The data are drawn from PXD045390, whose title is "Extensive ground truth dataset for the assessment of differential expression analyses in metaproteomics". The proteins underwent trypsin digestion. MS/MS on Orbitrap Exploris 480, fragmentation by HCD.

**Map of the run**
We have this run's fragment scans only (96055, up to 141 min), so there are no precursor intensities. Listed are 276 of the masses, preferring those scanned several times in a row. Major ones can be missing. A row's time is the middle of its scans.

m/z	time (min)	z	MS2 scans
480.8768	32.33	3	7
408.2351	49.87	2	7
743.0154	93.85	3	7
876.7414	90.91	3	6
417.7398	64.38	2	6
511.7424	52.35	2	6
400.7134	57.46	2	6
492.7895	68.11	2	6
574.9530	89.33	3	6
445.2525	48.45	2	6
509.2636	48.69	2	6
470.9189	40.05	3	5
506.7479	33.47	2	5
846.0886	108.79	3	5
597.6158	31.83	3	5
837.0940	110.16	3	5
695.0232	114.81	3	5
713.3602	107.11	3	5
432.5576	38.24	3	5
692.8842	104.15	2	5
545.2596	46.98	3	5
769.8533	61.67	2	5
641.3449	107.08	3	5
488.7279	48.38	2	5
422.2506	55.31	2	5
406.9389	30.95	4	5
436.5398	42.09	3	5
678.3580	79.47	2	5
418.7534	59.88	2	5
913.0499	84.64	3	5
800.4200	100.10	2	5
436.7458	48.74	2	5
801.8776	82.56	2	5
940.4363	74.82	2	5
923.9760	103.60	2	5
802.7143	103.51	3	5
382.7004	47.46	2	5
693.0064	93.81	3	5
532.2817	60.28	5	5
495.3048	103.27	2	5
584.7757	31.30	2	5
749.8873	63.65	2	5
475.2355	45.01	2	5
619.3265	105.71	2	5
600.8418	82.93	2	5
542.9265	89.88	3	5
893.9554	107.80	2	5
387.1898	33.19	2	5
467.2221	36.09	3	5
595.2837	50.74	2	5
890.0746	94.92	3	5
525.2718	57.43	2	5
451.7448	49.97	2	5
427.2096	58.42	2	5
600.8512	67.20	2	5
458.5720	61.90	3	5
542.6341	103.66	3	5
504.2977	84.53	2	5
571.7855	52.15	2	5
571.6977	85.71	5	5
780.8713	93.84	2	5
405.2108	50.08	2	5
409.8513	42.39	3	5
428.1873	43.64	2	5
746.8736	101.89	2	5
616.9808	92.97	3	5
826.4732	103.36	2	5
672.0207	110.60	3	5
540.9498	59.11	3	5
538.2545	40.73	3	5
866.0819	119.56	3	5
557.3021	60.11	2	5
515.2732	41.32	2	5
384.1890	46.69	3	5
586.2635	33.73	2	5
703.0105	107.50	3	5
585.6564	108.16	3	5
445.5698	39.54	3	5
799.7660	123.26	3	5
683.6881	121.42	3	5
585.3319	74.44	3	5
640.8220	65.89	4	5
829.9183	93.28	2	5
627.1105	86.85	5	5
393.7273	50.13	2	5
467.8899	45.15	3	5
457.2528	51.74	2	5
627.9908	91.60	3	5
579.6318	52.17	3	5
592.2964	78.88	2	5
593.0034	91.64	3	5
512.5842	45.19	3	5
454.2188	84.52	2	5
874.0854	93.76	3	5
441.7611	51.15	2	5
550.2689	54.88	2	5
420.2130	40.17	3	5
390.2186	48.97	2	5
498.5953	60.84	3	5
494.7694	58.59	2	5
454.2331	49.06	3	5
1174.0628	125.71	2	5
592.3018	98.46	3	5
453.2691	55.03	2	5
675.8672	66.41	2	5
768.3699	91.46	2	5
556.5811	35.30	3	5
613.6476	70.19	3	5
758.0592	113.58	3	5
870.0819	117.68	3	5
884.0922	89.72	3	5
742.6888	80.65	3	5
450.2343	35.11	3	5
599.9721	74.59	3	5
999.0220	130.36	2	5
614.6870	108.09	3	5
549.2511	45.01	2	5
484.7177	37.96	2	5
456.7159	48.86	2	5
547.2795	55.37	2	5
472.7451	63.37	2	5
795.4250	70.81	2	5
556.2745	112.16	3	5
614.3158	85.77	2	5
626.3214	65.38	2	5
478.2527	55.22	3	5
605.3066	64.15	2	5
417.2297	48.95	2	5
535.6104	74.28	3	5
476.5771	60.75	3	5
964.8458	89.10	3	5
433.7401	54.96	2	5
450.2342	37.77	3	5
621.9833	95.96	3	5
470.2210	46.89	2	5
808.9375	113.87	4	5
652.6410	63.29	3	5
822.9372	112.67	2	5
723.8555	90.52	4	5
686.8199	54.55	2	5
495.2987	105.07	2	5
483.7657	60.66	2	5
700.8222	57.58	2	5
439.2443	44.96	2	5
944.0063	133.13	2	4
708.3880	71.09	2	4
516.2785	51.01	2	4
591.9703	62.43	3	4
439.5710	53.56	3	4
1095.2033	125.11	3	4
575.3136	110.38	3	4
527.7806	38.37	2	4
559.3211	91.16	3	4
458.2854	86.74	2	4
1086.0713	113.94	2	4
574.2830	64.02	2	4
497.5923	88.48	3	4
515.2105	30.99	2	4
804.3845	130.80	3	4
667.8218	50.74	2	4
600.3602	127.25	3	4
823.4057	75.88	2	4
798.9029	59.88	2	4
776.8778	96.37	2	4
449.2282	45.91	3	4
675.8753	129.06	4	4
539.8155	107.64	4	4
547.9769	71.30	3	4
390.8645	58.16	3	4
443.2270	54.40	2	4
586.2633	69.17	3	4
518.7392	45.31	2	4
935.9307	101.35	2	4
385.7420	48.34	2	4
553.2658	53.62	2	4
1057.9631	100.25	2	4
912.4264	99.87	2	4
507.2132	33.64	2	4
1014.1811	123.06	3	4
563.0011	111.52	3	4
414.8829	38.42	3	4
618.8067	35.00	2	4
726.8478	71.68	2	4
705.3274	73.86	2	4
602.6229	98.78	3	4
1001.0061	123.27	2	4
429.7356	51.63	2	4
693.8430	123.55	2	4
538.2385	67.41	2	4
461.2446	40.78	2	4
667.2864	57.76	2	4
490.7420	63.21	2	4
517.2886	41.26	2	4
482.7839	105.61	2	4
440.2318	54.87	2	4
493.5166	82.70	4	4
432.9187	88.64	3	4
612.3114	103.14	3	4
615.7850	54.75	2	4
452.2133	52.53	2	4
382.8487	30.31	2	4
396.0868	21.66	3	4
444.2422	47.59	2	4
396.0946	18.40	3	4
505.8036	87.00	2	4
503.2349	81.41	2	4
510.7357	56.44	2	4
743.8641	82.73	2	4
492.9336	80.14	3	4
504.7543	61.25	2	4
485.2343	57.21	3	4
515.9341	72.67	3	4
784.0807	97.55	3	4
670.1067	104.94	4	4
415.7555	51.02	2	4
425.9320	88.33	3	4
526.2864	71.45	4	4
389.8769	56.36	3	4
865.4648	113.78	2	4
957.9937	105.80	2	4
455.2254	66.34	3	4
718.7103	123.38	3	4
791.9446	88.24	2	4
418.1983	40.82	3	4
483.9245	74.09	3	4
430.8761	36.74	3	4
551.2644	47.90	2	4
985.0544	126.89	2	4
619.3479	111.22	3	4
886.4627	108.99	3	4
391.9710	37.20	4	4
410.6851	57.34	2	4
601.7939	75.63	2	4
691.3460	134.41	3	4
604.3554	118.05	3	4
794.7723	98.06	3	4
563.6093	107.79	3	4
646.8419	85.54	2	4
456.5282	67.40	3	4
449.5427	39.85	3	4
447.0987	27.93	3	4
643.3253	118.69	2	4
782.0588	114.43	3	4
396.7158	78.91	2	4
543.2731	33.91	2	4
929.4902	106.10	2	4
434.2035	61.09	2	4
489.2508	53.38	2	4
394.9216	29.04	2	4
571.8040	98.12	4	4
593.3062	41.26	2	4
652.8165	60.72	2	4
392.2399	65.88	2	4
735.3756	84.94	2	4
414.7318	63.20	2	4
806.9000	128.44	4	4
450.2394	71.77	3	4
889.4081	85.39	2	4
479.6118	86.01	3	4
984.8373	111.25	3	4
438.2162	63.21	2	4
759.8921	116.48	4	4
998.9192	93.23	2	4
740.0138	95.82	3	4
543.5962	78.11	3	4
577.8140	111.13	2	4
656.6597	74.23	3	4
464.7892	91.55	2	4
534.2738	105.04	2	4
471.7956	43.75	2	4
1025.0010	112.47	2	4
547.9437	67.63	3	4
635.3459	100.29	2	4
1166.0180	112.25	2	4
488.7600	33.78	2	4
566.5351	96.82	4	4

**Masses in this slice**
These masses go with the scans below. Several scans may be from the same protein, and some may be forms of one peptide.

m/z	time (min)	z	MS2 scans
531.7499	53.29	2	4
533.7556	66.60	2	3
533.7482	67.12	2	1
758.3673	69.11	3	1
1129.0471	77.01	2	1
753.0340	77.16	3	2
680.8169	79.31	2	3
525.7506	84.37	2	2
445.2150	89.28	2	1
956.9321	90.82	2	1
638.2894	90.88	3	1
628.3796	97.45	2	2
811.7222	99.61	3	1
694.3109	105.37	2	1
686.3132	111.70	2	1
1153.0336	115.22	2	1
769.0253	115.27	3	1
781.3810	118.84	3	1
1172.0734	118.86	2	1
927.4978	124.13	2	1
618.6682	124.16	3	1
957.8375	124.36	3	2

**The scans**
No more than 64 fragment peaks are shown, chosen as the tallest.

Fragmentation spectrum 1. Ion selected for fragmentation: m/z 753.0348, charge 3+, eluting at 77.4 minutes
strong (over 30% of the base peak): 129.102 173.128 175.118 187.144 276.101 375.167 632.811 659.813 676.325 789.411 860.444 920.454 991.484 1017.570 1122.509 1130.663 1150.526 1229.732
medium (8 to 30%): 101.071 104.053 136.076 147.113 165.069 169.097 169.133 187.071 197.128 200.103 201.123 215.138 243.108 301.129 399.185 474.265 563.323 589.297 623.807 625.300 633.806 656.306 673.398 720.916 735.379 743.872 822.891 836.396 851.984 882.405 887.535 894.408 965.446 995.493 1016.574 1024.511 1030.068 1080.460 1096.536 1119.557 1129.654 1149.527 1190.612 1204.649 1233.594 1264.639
Ranking:
1. QAADLHSSTINQMAISDVAER [99%]
Source protein: Aminotransferase (RL3199, Q1MEE0, Rhizobium johnstonii)
Annotated peaks: 101.07 a1+, 104.05 immonium M, 175.12 y1+, 200.10 b2+, 474.27 y4+, 589.30 y5+, 625.30 b12-NH3++, 633.81 b12++, 676.33 y6+, 789.41 y7+, 860.44 y8+, 894.41 b9-NH3+, 991.48 y9+, 1024.51 b10+, 1119.56 y10+, 1233.59 y11+

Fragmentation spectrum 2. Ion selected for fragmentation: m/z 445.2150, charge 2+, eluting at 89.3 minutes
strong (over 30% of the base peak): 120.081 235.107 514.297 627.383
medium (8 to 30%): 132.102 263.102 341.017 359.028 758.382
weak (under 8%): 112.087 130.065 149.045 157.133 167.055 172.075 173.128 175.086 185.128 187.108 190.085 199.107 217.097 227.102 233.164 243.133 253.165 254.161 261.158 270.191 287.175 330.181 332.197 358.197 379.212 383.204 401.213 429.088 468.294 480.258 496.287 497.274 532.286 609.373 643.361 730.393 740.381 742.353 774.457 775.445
Ranking: unknown
Part of the spectrum fits: DFIRPEI/2 at m/z 445.24, with 132.10 y1+, 263.10 b2+, 358.20 y3+, 514.30 y4+, 532.29 b4+, 627.38 y5+, 758.38 b6+

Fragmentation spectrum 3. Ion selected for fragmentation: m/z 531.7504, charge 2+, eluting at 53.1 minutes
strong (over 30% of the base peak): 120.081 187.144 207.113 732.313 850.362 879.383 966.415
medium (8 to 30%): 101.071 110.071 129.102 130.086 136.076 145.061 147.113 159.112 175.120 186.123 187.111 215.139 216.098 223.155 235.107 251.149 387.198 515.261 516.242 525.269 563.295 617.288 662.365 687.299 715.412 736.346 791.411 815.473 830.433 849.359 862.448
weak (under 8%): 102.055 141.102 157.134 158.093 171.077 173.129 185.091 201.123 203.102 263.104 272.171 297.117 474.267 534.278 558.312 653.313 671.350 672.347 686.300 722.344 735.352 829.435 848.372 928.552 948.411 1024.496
Ranking:
1. TIYC(cam)GSFSK [90%]
Source protein: Aminotransferase (RL3199, Q1MEE0, Rhizobium johnstonii)
Annotated peaks: 120.08 immonium F, 129.10 y1-H2O+, 130.09 y1-NH3+, 136.08 immonium Y, 147.11 y1+, 187.14 a2+, 215.14 b2+, 525.27 y5+, 848.37 y7+

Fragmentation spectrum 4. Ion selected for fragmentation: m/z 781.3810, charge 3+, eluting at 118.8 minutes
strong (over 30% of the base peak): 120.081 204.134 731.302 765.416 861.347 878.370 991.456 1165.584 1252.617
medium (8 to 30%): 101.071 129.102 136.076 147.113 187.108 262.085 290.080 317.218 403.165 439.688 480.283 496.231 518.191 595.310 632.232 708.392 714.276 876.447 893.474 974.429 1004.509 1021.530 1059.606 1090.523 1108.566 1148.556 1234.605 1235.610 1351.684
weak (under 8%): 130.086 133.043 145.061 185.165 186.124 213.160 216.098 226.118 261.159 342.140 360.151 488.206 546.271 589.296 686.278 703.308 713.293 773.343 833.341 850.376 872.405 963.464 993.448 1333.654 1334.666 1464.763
Ranking:
1. C(cam)ELDNVFIVSGSQQGLDYLGK [65%]
2. C(cam)EIDNVFIVSGSQQGLDYLGK [30%]
I/L variants: identical fragment masses.
Source protein: Aminotransferase (RL3199, Q1MEE0, Rhizobium johnstonii)
Annotated peaks (best match): 101.07 immonium Q, 120.08 immonium F, 129.10 y1-H2O+, 130.09 y1-NH3+, 133.04 a1+, 136.08 immonium Y, 145.06 internal SG, 147.11 y1+, 185.17 internal IV-CO, 186.12 y2-H2O+, 187.11 y2-NH3+, 204.13 y2+, 213.16 internal IV, 216.10 internal SQ, 261.16 internal FI, 262.09 a2+, 290.08 b2+, 317.22 y3+, 360.15 internal SGSQ, 403.17 b3+, 480.28 y4+, 518.19 b4+, 546.27 y10-NH3++, 595.31 y5+, 632.23 b5+, 703.31 a6+, 708.39 y6+, 713.29 b6-H2O+, 714.28 b6-NH3+, 731.30 b6+, 765.42 y7+, 850.38 a7+, 861.35 b7-NH3+, 876.45 y8-NH3+, 878.37 b7+, 893.47 y8+, 963.46 a8+, 974.43 b8-NH3+, 991.46 b8+, 1004.51 y9-NH3+, 1021.53 y9+, 1090.52 b9+, 1108.57 y10+, 1148.56 y11-NH3+, 1165.58 y11+, 1234.61 y12-H2O+, 1235.61 y12-H2O+ 13C, 1252.62 y12+, 1334.67 y13-NH3+, 1351.68 y13+, 1464.76 y14+

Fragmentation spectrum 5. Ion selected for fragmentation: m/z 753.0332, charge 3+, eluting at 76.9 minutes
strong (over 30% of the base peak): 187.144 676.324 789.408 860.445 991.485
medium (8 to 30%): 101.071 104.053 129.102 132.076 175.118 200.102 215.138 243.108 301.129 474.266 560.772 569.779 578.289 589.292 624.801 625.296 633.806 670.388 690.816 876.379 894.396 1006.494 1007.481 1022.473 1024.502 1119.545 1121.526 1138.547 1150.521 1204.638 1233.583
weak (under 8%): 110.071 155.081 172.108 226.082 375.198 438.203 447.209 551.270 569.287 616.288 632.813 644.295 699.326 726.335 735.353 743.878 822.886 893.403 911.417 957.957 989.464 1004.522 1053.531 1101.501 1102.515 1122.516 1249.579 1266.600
Same precursor as scan 1. Recurring here: scan 1's y4+, y5+, y6+, y7+, y8+, y9+, y10+ and y11+.
Ranking:
1. QAADLHSSTINQMAISDVAER [99%]
Source protein: Aminotransferase (RL3199, Q1MEE0, Rhizobium johnstonii)
Annotated peaks: 101.07 a1+, 104.05 immonium M, 110.07 immonium H, 172.11 a2+, 175.12 y1+, 187.14 internal TI-CO, 200.10 b2+, 215.14 internal TI, 243.11 internal NQ, 375.20 y3+, 447.21 b9-H2O++, 474.27 y4+, 551.27 y10-H2O++, 560.77 b11-H2O++, 569.78 b11++, 589.29 y5+, 624.80 b12-H2O++, 625.30 b12-NH3++, 633.81 b12++, 676.32 y6+, 690.82 b13-NH3++, 699.33 b13++, 726.34 b14-NH3++, 789.41 y7+, 860.45 y8+, 893.40 b9-H2O+, 894.40 b9-NH3+, 911.42 b9+, 991.49 y9+, 1006.49 b10-H2O+, 1007.48 b10-NH3+, 1024.50 b10+, 1102.52 y10-NH3+, 1119.55 y10+, 1121.53 b11-NH3+, 1138.55 b11+, 1233.58 y11+, 1249.58 b12-NH3+, 1266.60 b12+

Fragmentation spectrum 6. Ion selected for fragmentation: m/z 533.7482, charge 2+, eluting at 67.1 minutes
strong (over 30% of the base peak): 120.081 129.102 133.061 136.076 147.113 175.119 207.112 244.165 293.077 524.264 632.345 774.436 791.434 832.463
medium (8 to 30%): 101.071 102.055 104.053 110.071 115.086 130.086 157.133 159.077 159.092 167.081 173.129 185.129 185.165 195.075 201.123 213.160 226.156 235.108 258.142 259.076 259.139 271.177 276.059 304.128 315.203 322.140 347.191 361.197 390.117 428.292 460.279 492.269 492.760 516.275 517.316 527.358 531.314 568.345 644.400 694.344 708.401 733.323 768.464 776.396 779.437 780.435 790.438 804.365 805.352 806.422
Ranking:
1. DC(cam)M(ox)LAALEK [90%]
Source protein: Aminotransferase (RL3199, Q1MEE0, Rhizobium johnstonii)
Annotated peaks: 102.06 immonium E, 104.05 immonium M, 129.10 y1-H2O+, 130.09 y1-NH3+, 147.11 y1+, 258.14 y2-H2O+, 460.28 y4+, 531.31 y5+, 644.40 y6+, 791.43 y7+

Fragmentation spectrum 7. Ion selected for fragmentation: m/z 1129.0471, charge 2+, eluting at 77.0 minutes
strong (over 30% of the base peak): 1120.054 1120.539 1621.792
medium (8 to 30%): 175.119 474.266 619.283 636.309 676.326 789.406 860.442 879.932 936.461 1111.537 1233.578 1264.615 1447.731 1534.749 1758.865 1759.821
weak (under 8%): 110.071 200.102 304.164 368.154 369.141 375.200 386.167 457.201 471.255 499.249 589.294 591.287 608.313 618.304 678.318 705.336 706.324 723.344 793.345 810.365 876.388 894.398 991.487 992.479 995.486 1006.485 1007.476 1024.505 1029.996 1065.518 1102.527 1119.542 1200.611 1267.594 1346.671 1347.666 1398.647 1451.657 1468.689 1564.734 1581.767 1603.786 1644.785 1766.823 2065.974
Same neutral mass as scan 5, at another charge and at about the same time. Shared peaks include scan 5's y4+, y5+, y6+, y7+, y8+, y9+, y10+ and y11+.
Ranking:
1. QAADLHSSTINQMAISDVAER [99%]
Source protein: Aminotransferase (RL3199, Q1MEE0, Rhizobium johnstonii)
Annotated peaks: 110.07 immonium H, 175.12 y1+, 200.10 b2+, 304.16 y2+, 368.15 b4-H2O+, 369.14 b4-NH3+, 375.20 y3+, 386.17 b4+, 471.26 a5+, 474.27 y4+, 499.25 b5+, 589.29 y5+, 608.31 a6+, 618.30 b6-H2O+, 619.28 b6-NH3+, 636.31 b6+, 676.33 y6+, 705.34 b7-H2O+, 706.32 b7-NH3+, 723.34 b7+, 789.41 y7+, 793.35 b8-NH3+, 810.37 b8+, 860.44 y8+, 879.93 y16++, 894.40 b9-NH3+, 936.46 y17++, 991.49 y9+, 1006.49 b10-H2O+, 1007.48 b10-NH3+, 1024.51 b10+, 1102.53 y10-NH3+, 1119.54 y10+, 1120.05 precursor-H2O++, 1120.54 precursor-NH3++, 1233.58 y11+, 1346.67 y12+, 1347.67 y12+ 13C, 1447.73 y13+, 1451.66 b14-NH3+, 1468.69 b14+, 1534.75 y14+, 1564.73 b15-NH3+, 1581.77 b15+, 1603.79 y15-H2O+, 1621.79 y15+, 1758.87 y16+, 1766.82 b17-NH3+, 2065.97 b20-NH3+

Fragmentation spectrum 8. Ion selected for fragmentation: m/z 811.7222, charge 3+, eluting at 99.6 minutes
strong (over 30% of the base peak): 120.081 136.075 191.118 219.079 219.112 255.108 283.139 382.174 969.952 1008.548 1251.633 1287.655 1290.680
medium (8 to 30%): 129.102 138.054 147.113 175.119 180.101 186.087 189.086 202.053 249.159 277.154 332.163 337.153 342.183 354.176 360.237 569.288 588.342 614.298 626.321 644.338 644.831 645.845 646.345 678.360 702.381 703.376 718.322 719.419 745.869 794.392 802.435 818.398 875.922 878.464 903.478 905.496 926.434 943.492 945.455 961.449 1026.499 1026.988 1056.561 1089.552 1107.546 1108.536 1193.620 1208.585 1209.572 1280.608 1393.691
Ranking:
1. FAYLSTDFSNPTGETVDLDGRK [99%]
Source protein: Aminotransferase (RL3199, Q1MEE0, Rhizobium johnstonii)
Annotated peaks: 120.08 immonium F, 129.10 y1-H2O+, 136.08 immonium Y, 147.11 y1+, 191.12 a2+, 219.11 b2+, 354.18 a3+, 360.24 y3+, 382.17 b3+, 588.34 y5+, 644.34 y12++, 703.38 y6+, 802.44 y7+, 818.40 y15++, 875.92 y16++, 903.48 y8+, 926.43 y17++, 961.45 y18-NH3++, 969.95 y18++, 1026.50 y19++, 1089.55 y10+, 1287.66 y12+
Likely also present: AM(ox)LPGQPVGGGFFTVK/2 at m/z 811.42, with 219.08 b2+, 332.16 b3+, 614.30 b6+, 1008.55 y10+, 1290.68 y13+

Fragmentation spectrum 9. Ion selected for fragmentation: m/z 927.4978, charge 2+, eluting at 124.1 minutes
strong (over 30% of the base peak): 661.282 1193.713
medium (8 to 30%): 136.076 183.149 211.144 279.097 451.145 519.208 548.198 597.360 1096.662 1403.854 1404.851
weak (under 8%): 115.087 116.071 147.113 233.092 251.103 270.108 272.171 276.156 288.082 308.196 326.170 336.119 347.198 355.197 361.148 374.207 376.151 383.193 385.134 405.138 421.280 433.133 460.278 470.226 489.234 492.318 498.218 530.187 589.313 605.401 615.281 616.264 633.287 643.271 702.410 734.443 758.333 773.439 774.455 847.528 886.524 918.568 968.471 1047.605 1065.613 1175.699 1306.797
Ranking:
1. YDGDPIPPILALEIAEK [99%]
Source protein: Aminotransferase (RL3199, Q1MEE0, Rhizobium johnstonii)
Annotated peaks: 136.08 immonium Y, 147.11 y1+, 183.15 internal PI-CO, 211.14 internal PI, 251.10 a2+, 270.11 internal GDP, 276.16 y2+, 279.10 b2+, 288.08 internal DGD, 308.20 internal PIP, 326.17 internal DPI, 336.12 b3+, 383.19 internal GDPI, 385.13 internal DGDP, 421.28 internal IPPI, 433.13 b4-H2O+, 451.15 b4+, 460.28 y4+, 492.32 internal PPILA, 530.19 b5-H2O+, 548.20 b5+, 589.31 y5+, 597.36 y11++, 605.40 internal PPILAL, 633.29 a6+, 643.27 b6-H2O+, 661.28 b6+, 702.41 y6+, 758.33 b7+, 773.44 y7+, 886.52 y8+, 968.47 b9+, 1096.66 y10+, 1175.70 y11-H2O+, 1193.71 y11+, 1306.80 y12+, 1403.85 y13+, 1404.85 y13+ 13C

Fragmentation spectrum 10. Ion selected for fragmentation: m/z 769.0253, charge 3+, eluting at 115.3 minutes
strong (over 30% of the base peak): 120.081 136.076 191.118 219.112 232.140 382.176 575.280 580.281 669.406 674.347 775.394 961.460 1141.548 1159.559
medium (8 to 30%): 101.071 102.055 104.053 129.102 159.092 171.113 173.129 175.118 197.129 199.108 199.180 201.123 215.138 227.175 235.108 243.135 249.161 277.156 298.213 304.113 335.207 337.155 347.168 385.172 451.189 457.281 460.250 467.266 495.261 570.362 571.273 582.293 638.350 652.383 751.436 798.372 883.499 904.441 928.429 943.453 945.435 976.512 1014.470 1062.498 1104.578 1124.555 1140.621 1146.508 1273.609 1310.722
Against scan 8, the neutral mass is about 128.09 Da lighter. Recurring here: scan 8's b2+ and b3+. Shifted by that mass: scan 8's y3+ to 232.14 (y2+ here), y5+ to 460.25 (y4+ here), y6+ to 575.28 (y5+ here), y7+ to 674.35 (y6+ here), y8+ to 775.39 (y7+ here).
Ranking:
1. FAYLSTDFSNPTGETVDLDGR [99%]
Source protein: Aminotransferase (RL3199, Q1MEE0, Rhizobium johnstonii)
Annotated peaks: 102.06 immonium E, 120.08 immonium F, 136.08 immonium Y, 171.11 internal PT-CO, 173.13 internal LS-CO, 175.12 y1+, 191.12 a2+, 199.11 internal PT, 201.12 internal LS, 219.11 b2+, 232.14 y2+, 235.11 internal AY, 249.16 internal YL-CO, 277.16 internal YL, 304.11 internal STD, 347.17 y3+, 382.18 b3+, 385.17 internal PTGE, 460.25 y4+, 467.27 a4+, 495.26 b4+, 571.27 y11-H2O++, 575.28 y5+, 580.28 y11++, 582.29 b5+, 674.35 y6+, 775.39 y7+, 798.37 b7+, 904.44 y8+, 943.45 y9-H2O+, 945.44 b8+, 961.46 y9+, 1062.50 y10+, 1141.55 y11-H2O+, 1146.51 b10+, 1159.56 y11+, 1273.61 y12+

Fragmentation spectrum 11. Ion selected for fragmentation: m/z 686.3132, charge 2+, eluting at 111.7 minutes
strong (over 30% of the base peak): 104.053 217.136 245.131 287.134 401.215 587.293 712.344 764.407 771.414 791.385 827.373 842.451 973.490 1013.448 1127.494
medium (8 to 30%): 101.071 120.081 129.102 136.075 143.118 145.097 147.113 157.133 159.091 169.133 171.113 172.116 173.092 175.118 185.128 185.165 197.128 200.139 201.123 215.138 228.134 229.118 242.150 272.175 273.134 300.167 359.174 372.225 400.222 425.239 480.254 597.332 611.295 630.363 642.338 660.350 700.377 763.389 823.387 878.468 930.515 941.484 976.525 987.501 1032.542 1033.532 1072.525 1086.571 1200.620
Ranking:
1. MLNWDTMFASR [99%]
Source protein: Aminotransferase (RL3199, Q1MEE0, Rhizobium johnstonii)
Annotated peaks: 104.05 immonium M, 120.08 immonium F, 159.09 immonium W, 175.12 y1+, 217.14 a2+, 245.13 b2+, 359.17 b3+, 480.25 y4+, 611.30 y5+, 712.34 y6+, 827.37 y7+, 1013.45 y8+, 1127.49 y9+
Likely also present: TANIMAALWPER/2 at m/z 686.85, with 173.09 b2+, 287.13 b3+, 401.22 y3+, 587.29 y4+, 700.38 y5+, 771.41 y6+, 842.45 y7+, 973.49 y8+, 1086.57 y9+, 1200.62 y10+

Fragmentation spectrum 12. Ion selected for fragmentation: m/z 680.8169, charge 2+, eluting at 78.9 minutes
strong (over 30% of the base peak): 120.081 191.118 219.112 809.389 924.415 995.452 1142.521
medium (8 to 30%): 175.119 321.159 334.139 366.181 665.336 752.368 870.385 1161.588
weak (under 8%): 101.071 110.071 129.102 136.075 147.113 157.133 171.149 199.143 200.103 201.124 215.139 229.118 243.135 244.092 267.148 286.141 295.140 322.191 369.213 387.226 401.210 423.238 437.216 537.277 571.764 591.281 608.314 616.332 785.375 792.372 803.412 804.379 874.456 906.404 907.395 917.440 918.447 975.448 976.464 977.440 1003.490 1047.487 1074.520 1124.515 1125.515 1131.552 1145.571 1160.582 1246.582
Ranking:
1. AFFADGSGANTFR [99%]
Source protein: Aminotransferase (RL3199, Q1MEE0, Rhizobium johnstonii)
Annotated peaks: 120.08 immonium F, 175.12 y1+, 191.12 a2+, 219.11 b2+, 244.09 internal ADG, 334.14 internal FAD, 366.18 b3+, 423.24 y3+, 437.22 b4+, 537.28 y4+, 571.76 y11++, 608.31 y5+, 665.34 y6+, 752.37 y7+, 809.39 y8+, 906.40 y9-H2O+, 907.40 y9-NH3+, 924.42 y9+, 977.44 y10-H2O+, 995.45 y10+, 1124.52 y11-H2O+, 1125.52 y11-H2O+ 13C, 1142.52 y11+
Likely also present: IDGAEAADEIIDK/2 at m/z 680.34, with 147.11 y1+, 229.12 b2+, 286.14 b3+, 803.41 y7+, 874.46 y8+, 1003.49 y9+, 1131.55 y11+, 1246.58 y12+

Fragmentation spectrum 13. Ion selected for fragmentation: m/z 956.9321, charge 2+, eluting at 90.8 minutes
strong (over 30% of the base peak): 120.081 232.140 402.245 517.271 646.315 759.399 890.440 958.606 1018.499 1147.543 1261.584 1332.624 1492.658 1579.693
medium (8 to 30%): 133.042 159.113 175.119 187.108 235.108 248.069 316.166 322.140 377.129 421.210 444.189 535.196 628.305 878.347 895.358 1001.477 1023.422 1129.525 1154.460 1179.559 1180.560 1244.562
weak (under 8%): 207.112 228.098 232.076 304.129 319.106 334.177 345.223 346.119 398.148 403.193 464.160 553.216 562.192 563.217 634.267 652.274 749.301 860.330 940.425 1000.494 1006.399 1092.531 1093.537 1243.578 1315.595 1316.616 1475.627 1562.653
Ranking:
1. VSFSC(cam)ANEQMIEDGIGR [99%]
Source protein: Aminotransferase (RL3199, Q1MEE0, Rhizobium johnstonii)
Annotated peaks: 120.08 immonium F, 133.04 immonium C(cam), 159.11 a2+, 175.12 y1+, 187.11 b2+, 207.11 internal SF-CO, 232.08 internal C(cam)A, 232.14 y2+, 235.11 internal SF, 248.07 internal SC(cam), 304.13 internal SFS-H2O, 316.17 b3-H2O+, 319.11 internal SC(cam)A, 322.14 internal SFS, 334.18 b3+, 345.22 y3+, 346.12 internal C(cam)AN, 402.25 y4+, 403.19 b4-H2O+, 421.21 b4+, 517.27 y5+, 628.31 y6-H2O+, 634.27 b6-H2O+, 646.32 y6+, 652.27 b6+, 749.30 b7-NH3+, 759.40 y7+, 890.44 y8+, 895.36 b8+, 1000.49 y9-H2O+, 1001.48 y9-NH3+, 1006.40 b9-NH3+, 1018.50 y9+, 1023.42 b9+, 1129.53 y10-H2O+, 1147.54 y10+, 1154.46 b10+, 1243.58 y11-H2O+, 1244.56 y11-NH3+, 1261.58 y11+, 1315.60 y12-NH3+, 1332.62 y12+, 1475.63 y13-NH3+, 1492.66 y13+, 1562.65 y14-NH3+, 1579.69 y14+

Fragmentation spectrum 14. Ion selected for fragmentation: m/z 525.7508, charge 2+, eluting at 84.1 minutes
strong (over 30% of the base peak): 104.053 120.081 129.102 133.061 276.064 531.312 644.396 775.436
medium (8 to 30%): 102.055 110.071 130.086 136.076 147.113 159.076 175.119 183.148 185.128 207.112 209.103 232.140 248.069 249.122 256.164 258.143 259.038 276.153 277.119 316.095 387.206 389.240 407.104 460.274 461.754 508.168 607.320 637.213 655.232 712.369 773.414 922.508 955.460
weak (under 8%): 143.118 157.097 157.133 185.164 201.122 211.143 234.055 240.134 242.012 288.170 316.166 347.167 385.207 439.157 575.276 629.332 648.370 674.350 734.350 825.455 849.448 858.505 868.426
Compared with scan 6, this peptide measures about 15.99 Da lighter. The peaks in common include that scan's y1+, y4+, y5+ and y6+. Moved by the same mass: that scan's y7+ to 775.44.
Ranking:
1. DC(cam)MLAALEK [99%]
Source protein: Aminotransferase (RL3199, Q1MEE0, Rhizobium johnstonii)
Annotated peaks: 102.06 immonium E, 104.05 immonium M, 129.10 y1-H2O+, 130.09 y1-NH3+, 147.11 y1+, 157.13 internal LA-CO, 185.13 internal LA, 248.07 a2+, 256.16 internal LAA, 258.14 y2-H2O+, 276.06 b2+, 276.15 y2+, 316.17 internal MLA, 385.21 internal AALE, 387.21 internal MLAA, 389.24 y3+, 407.10 b3+, 460.27 y4+, 531.31 y5+, 644.40 y6+, 775.44 y7+
Likely also present: HADDSEPLSM(ox)LAFK/3 at m/z 526.24, with 209.10 b2+, 439.16 b4+, 655.23 b6+, 712.37 y6+, 825.46 y7+, 922.51 y8+

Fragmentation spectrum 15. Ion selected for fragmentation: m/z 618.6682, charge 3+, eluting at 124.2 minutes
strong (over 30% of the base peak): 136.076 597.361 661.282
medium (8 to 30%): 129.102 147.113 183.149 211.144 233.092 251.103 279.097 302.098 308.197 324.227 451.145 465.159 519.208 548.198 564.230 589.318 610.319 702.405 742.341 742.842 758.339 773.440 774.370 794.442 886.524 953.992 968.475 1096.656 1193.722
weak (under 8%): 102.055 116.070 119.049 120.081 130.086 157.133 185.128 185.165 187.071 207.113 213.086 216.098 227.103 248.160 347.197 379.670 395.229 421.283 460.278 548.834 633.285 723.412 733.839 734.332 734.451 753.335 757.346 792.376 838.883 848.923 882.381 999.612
Same neutral mass as scan 9, in a different charge state and at about the same time. The peaks in common include scan 9's y4+, y5+, y6+, y7+, y8+, y10+, y11+ and y11++.
Ranking:
1. YDGDPIPPILALEIAEK [99%]
Source protein: Aminotransferase (RL3199, Q1MEE0, Rhizobium johnstonii)
Annotated peaks: 102.06 immonium E, 129.10 y1-H2O+, 130.09 y1-NH3+, 136.08 immonium Y, 147.11 y1+, 157.13 internal LA-CO, 183.15 internal PI-CO, 185.13 internal LA, 211.14 internal PI, 213.09 internal DP, 251.10 a2+, 279.10 b2+, 308.20 internal PIP, 324.23 internal PIL, 347.20 y3+, 421.28 internal IPPI, 451.15 b4+, 460.28 y4+, 548.20 b5+, 548.83 y10++, 589.32 y5+, 597.36 y11++, 633.29 a6+, 661.28 b6+, 702.41 y6+, 758.34 b7+, 773.44 y7+, 886.52 y8+, 968.48 b9+, 999.61 y9+, 1096.66 y10+, 1193.72 y11+

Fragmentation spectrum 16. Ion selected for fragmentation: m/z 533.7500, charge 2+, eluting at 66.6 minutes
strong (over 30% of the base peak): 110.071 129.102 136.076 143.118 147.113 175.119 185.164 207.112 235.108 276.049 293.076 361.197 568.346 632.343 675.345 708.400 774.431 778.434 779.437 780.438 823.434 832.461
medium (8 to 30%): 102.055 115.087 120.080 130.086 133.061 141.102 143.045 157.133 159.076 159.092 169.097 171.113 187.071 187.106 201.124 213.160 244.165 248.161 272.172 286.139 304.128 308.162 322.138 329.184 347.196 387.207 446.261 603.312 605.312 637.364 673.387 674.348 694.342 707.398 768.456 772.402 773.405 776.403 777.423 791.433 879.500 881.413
Ranking:
1. DC(cam)M(ox)LAALEK [90%]
Source protein: Aminotransferase (RL3199, Q1MEE0, Rhizobium johnstonii)
Annotated peaks: 102.06 immonium E, 129.10 y1-H2O+, 130.09 y1-NH3+, 147.11 y1+, 791.43 y7+

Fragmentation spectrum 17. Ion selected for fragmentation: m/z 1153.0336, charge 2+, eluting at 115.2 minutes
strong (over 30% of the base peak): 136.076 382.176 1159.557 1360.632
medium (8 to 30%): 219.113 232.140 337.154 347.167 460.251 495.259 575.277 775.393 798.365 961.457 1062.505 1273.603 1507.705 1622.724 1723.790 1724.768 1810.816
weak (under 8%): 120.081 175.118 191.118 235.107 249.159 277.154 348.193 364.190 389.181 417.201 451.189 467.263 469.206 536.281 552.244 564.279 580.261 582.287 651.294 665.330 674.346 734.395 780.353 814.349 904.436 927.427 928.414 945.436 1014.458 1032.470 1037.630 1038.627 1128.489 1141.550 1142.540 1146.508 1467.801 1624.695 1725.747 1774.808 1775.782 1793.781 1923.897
Same neutral mass as scan 10, at another charge and at about the same time. Shared peaks include that scan's y5+, y6+, y7+, y8+, y9+, y10+, y11+ and y12+.
Ranking:
1. FAYLSTDFSNPTGETVDLDGR [99%]
Source protein: Aminotransferase (RL3199, Q1MEE0, Rhizobium johnstonii)
Annotated peaks: 120.08 immonium F, 136.08 immonium Y, 175.12 y1+, 191.12 a2+, 219.11 b2+, 232.14 y2+, 235.11 internal AY, 249.16 internal YL-CO, 277.15 internal YL, 347.17 y3+, 348.19 internal AYL, 382.18 b3+, 460.25 y4+, 467.26 a4+, 495.26 b4+, 564.28 b5-H2O+, 575.28 y5+, 582.29 b5+, 665.33 b6-H2O+, 674.35 y6+, 775.39 y7+, 780.35 b7-H2O+, 798.37 b7+, 904.44 y8+, 927.43 b8-H2O+, 945.44 b8+, 961.46 y9+, 1014.46 b9-H2O+, 1032.47 b9+, 1062.51 y10+, 1128.49 b10-H2O+, 1141.55 y11-H2O+, 1142.54 y11-NH3+, 1146.51 b10+, 1159.56 y11+, 1273.60 y12+, 1360.63 y13+, 1507.71 y14+, 1622.72 y15+, 1793.78 y17-NH3+, 1810.82 y17+, 1923.90 y18+

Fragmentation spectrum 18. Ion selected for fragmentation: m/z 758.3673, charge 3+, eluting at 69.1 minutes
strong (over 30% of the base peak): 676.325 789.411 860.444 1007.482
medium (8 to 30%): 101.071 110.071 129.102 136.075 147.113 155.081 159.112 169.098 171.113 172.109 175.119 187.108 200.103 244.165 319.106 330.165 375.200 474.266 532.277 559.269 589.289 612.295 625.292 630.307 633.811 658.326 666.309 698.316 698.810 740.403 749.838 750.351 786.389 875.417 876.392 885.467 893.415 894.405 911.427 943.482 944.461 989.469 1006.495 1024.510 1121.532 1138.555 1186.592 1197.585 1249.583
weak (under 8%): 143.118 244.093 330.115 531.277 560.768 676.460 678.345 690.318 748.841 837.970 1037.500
Compared with scan 1, the neutral mass is about 16.00 Da heavier. The peaks in common include scan 1's b10+, b12++, y1+, y4+, y5+, y6+, y7+ and y8+. Moved by the same mass: that scan's y9+ to 1007.48, y11+ to 1249.58.
Ranking:
1. QAADLHSSTINQM(ox)AISDVAER [99%]
Source protein: Aminotransferase (RL3199, Q1MEE0, Rhizobium johnstonii)
Annotated peaks: 101.07 a1+, 110.07 immonium H, 143.12 internal VA-CO, 171.11 internal VA, 172.11 a2+, 175.12 y1+, 200.10 b2+, 375.20 y3+, 474.27 y4+, 559.27 y10-H2O++, 560.77 b11-H2O++, 589.29 y5+, 625.29 y11++, 633.81 b12++, 658.33 y6-H2O+, 676.33 y6+, 698.32 b13-H2O++, 698.81 b13-NH3++, 789.41 y7+, 860.44 y8+, 893.42 b9-H2O+, 894.41 b9-NH3+, 911.43 b9+, 943.48 y9-CH4SO+, 944.46 y17++, 989.47 y9-H2O+, 1006.50 b10-H2O+, 1007.48 y9+, 1024.51 b10+, 1037.50 y19++, 1121.53 b11-NH3+, 1138.56 b11+, 1249.58 y11+

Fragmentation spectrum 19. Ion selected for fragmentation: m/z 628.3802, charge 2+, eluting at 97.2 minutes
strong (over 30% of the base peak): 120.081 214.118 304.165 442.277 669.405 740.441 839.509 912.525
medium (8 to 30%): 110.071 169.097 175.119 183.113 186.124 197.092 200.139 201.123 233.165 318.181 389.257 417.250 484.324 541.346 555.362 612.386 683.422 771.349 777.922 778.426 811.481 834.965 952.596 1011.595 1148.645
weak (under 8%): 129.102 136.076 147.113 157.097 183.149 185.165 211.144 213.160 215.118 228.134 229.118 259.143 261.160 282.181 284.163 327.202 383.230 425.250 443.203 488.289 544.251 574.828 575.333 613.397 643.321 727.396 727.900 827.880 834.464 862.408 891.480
Ranking:
1. VGFIVANAPVIR [99%]
Source protein: Aminotransferase (RL3199, Q1MEE0, Rhizobium johnstonii)
Annotated peaks: 120.08 immonium F, 129.10 a2+, 157.10 b2+, 169.10 internal AP, 175.12 y1+, 185.17 internal IV-CO, 213.16 internal IV, 233.17 internal FI-CO, 261.16 internal FI, 304.17 b3+, 318.18 internal GFI, 389.26 a4+, 417.25 b4+, 484.32 y4+, 555.36 y5+, 669.41 y6+, 740.44 y7+, 839.51 y8+, 952.60 y9+
Likely also present: VNLTSAFHVTQAAVPGLR/3 at m/z 627.68, with 214.12 b2+, 327.20 b3+, 442.28 y4+, 541.35 y5+, 612.39 y6+, 683.42 y7+, 811.48 y8+, 912.53 y9+, 1011.60 y10+

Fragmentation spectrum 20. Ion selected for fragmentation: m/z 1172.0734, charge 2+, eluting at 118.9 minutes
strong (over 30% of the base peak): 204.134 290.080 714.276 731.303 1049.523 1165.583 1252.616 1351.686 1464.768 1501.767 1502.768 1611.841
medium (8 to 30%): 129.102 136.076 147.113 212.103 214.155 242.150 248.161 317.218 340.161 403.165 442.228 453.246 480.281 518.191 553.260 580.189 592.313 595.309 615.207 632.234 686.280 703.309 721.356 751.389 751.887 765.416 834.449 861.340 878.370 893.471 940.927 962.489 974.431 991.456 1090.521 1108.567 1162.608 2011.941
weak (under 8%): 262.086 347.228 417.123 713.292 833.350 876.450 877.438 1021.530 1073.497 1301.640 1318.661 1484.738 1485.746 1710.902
Ranking:
1. C(cam)ELDNVFIVSGSQQGLDYLGK selected as M+1 [50%]
2. C(cam)EIDNVFIVSGSQQGLDYLGK selected as M+1 [50%]
I/L variants: identical fragment masses.
Source protein: Aminotransferase (RL3199, Q1MEE0, Rhizobium johnstonii)
Annotated peaks (best match): 129.10 y1-H2O+, 136.08 immonium Y, 147.11 y1+, 204.13 y2+, 262.09 a2+, 290.08 b2+, 317.22 y3+, 403.17 b3+, 442.23 internal LDNV, 480.28 y4+, 518.19 b4+, 595.31 y5+, 615.21 b5-NH3+, 632.23 b5+, 703.31 a6+, 713.29 b6-H2O+, 714.28 b6-NH3+, 731.30 b6+, 765.42 y7+, 861.34 b7-NH3+, 876.45 y8-NH3+, 878.37 b7+, 893.47 y8+, 974.43 b8-NH3+, 991.46 b8+, 1021.53 y9+, 1073.50 b9-NH3+, 1090.52 b9+, 1108.57 y10+, 1165.58 y11+, 1252.62 y12+, 1351.69 y13+, 1464.77 y14+, 1611.84 y15+, 1710.90 y16+

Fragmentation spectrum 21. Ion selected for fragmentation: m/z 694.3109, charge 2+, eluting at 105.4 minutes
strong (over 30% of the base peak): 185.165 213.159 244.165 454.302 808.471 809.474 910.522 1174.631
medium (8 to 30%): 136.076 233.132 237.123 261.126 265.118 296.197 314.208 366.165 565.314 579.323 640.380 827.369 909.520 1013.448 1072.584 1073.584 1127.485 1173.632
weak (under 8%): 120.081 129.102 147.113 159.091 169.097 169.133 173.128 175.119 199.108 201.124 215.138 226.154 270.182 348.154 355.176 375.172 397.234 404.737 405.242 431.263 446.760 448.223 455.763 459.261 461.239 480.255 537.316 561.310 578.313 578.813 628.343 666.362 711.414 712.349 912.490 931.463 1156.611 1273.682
Compared with scan 11, the neutral mass is about 16.00 Da heavier. Shared peaks include that scan's y1+, y4+, y6+, y7+, y8+ and y9+. Shifted by that mass: scan 11's b2+ to 261.13, b3+ to 375.17.
Ranking:
1. M(ox)LNWDTMFASR [90%]
Source protein: Aminotransferase (RL3199, Q1MEE0, Rhizobium johnstonii)
Annotated peaks: 120.08 immonium F, 159.09 immonium W, 175.12 y1+, 233.13 a2+, 261.13 b2+, 375.17 b3+, 480.26 y4+, 712.35 y6+, 827.37 y7+, 1013.45 y8+, 1127.49 y9+
Likely also present: LVTYTPAWPLPK/2 at m/z 693.39, with 147.11 y1+, 213.16 b2+, 244.17 y2+, 314.21 b3+, 454.30 y4+, 578.31 b5+, 640.38 y5+, 711.41 y6+, 808.47 y7+, 909.52 y8+, 1072.58 y9+, 1173.63 y10+

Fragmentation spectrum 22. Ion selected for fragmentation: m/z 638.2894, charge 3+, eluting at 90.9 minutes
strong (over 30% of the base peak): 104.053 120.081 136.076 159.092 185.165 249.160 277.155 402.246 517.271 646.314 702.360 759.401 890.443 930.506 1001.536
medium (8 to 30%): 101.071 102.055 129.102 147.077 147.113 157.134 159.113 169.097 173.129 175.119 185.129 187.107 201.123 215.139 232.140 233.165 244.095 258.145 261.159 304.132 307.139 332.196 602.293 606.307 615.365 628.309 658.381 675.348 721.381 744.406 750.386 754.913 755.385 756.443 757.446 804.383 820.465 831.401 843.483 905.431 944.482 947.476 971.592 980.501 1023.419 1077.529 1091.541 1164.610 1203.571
The same neutral mass as scan 13, at another charge and at about the same time. Recurring here: scan 13's b9+, y1+, y2+, y4+, y5+, y6+, y7+ and y8+.
Ranking:
1. VSFSC(cam)ANEQMIEDGIGR [99%]
Source protein: Aminotransferase (RL3199, Q1MEE0, Rhizobium johnstonii)
Annotated peaks: 101.07 immonium Q, 102.06 immonium E, 104.05 immonium M, 120.08 immonium F, 159.11 a2+, 169.10 b2-H2O+, 175.12 y1+, 187.11 b2+, 232.14 y2+, 402.25 y4+, 517.27 y5+, 628.31 y6-H2O+, 646.31 y6+, 759.40 y7+, 890.44 y8+, 1023.42 b9+

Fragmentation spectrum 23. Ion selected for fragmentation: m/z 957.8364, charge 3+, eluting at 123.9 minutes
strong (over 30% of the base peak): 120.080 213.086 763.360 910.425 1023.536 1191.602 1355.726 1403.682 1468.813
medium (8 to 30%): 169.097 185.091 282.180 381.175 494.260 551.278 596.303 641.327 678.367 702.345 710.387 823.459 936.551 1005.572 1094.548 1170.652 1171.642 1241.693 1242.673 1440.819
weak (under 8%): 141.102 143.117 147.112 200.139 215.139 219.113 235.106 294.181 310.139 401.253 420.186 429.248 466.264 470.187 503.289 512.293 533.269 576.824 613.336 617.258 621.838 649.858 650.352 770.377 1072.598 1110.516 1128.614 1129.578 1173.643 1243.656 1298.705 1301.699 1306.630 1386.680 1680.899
Ranking:
1. LLDRPDIISFAGGIPDPALFPDQEFK [99%]
Source protein: Aminotransferase (RL3199, Q1MEE0, Rhizobium johnstonii)
Annotated peaks: 120.08 immonium F, 141.10 internal PA-CO, 147.11 y1+, 169.10 internal PA, 185.09 internal PD-CO, 213.09 internal PD, 219.11 internal FA, 235.11 internal SF, 282.18 internal PAL, 294.18 y2+, 310.14 internal PDP, 381.18 internal PDPA, 429.25 internal PALF, 470.19 internal PDQE, 494.26 internal PDPAL, 503.29 b9-H2O++, 512.29 b9++, 533.27 y4-H2O+, 551.28 y4+, 576.82 b10-H2O++, 596.30 y10++, 617.26 internal PDQEF, 641.33 internal PDPALF, 649.86 b12++, 678.37 b13++, 702.35 y12++, 710.39 b6+, 763.36 y6+, 823.46 b7+, 910.43 y7+, 936.55 b8+, 1005.57 b9-H2O+, 1094.55 y9+, 1170.65 b10+, 1191.60 y10+, 1241.69 b11+, 1298.71 b12+, 1306.63 y11+, 1355.73 b13+, 1403.68 y12+, 1440.82 a14+, 1468.81 b14+, 1680.90 b16+

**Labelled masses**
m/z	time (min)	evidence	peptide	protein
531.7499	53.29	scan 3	TIYC(cam)GSFSK	Aminotransferase (Q1MEE0)
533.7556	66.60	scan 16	DC(cam)M(ox)LAALEK	Aminotransferase (Q1MEE0)
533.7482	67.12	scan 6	DC(cam)M(ox)LAALEK	Aminotransferase (Q1MEE0)
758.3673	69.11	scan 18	QAADLHSSTINQM(ox)AISDVAER	Aminotransferase (Q1MEE0)
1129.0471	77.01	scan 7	QAADLHSSTINQMAISDVAER	Aminotransferase (Q1MEE0)
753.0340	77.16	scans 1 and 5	QAADLHSSTINQMAISDVAER	Aminotransferase (Q1MEE0)
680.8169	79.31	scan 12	AFFADGSGANTFR	Aminotransferase (Q1MEE0)
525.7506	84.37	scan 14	DC(cam)MLAALEK	Aminotransferase (Q1MEE0)
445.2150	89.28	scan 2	not assigned	-
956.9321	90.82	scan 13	VSFSC(cam)ANEQMIEDGIGR	Aminotransferase (Q1MEE0)
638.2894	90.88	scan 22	VSFSC(cam)ANEQMIEDGIGR	Aminotransferase (Q1MEE0)
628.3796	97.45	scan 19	VGFIVANAPVIR	Aminotransferase (Q1MEE0)
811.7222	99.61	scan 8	FAYLSTDFSNPTGETVDLDGRK	Aminotransferase (Q1MEE0)
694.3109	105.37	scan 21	M(ox)LNWDTMFASR	Aminotransferase (Q1MEE0)
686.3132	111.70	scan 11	MLNWDTMFASR	Aminotransferase (Q1MEE0)
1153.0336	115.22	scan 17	FAYLSTDFSNPTGETVDLDGR	Aminotransferase (Q1MEE0)
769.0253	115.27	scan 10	FAYLSTDFSNPTGETVDLDGR	Aminotransferase (Q1MEE0)
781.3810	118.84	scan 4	C(cam)ELDNVFIVSGSQQGLDYLGK (I or L uncertain)	Aminotransferase (Q1MEE0)
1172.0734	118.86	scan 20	C(cam)ELDNVFIVSGSQQGLDYLGK selected as M+1 (I or L uncertain)	Aminotransferase (Q1MEE0)
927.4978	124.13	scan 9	YDGDPIPPILALEIAEK	Aminotransferase (Q1MEE0)
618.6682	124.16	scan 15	YDGDPIPPILALEIAEK	Aminotransferase (Q1MEE0)
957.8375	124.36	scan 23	LLDRPDIISFAGGIPDPALFPDQEFK	Aminotransferase (Q1MEE0)

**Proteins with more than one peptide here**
- Scans 1, 3, 4, 5, 6, 7, 8, 9, 10, 11, 12, 13, 14, 15, 16, 17, 18, 19, 20, 21, 22 and 23: 12 peptides of Aminotransferase (RL3199, Q1MEE0, Rhizobium johnstonii). These scans cover residues 1-11, 26-51, 93-113, 170-191, 215-231, 239-247, 255-266, 273-293, 311-319 and 366-395 of its 406 residues.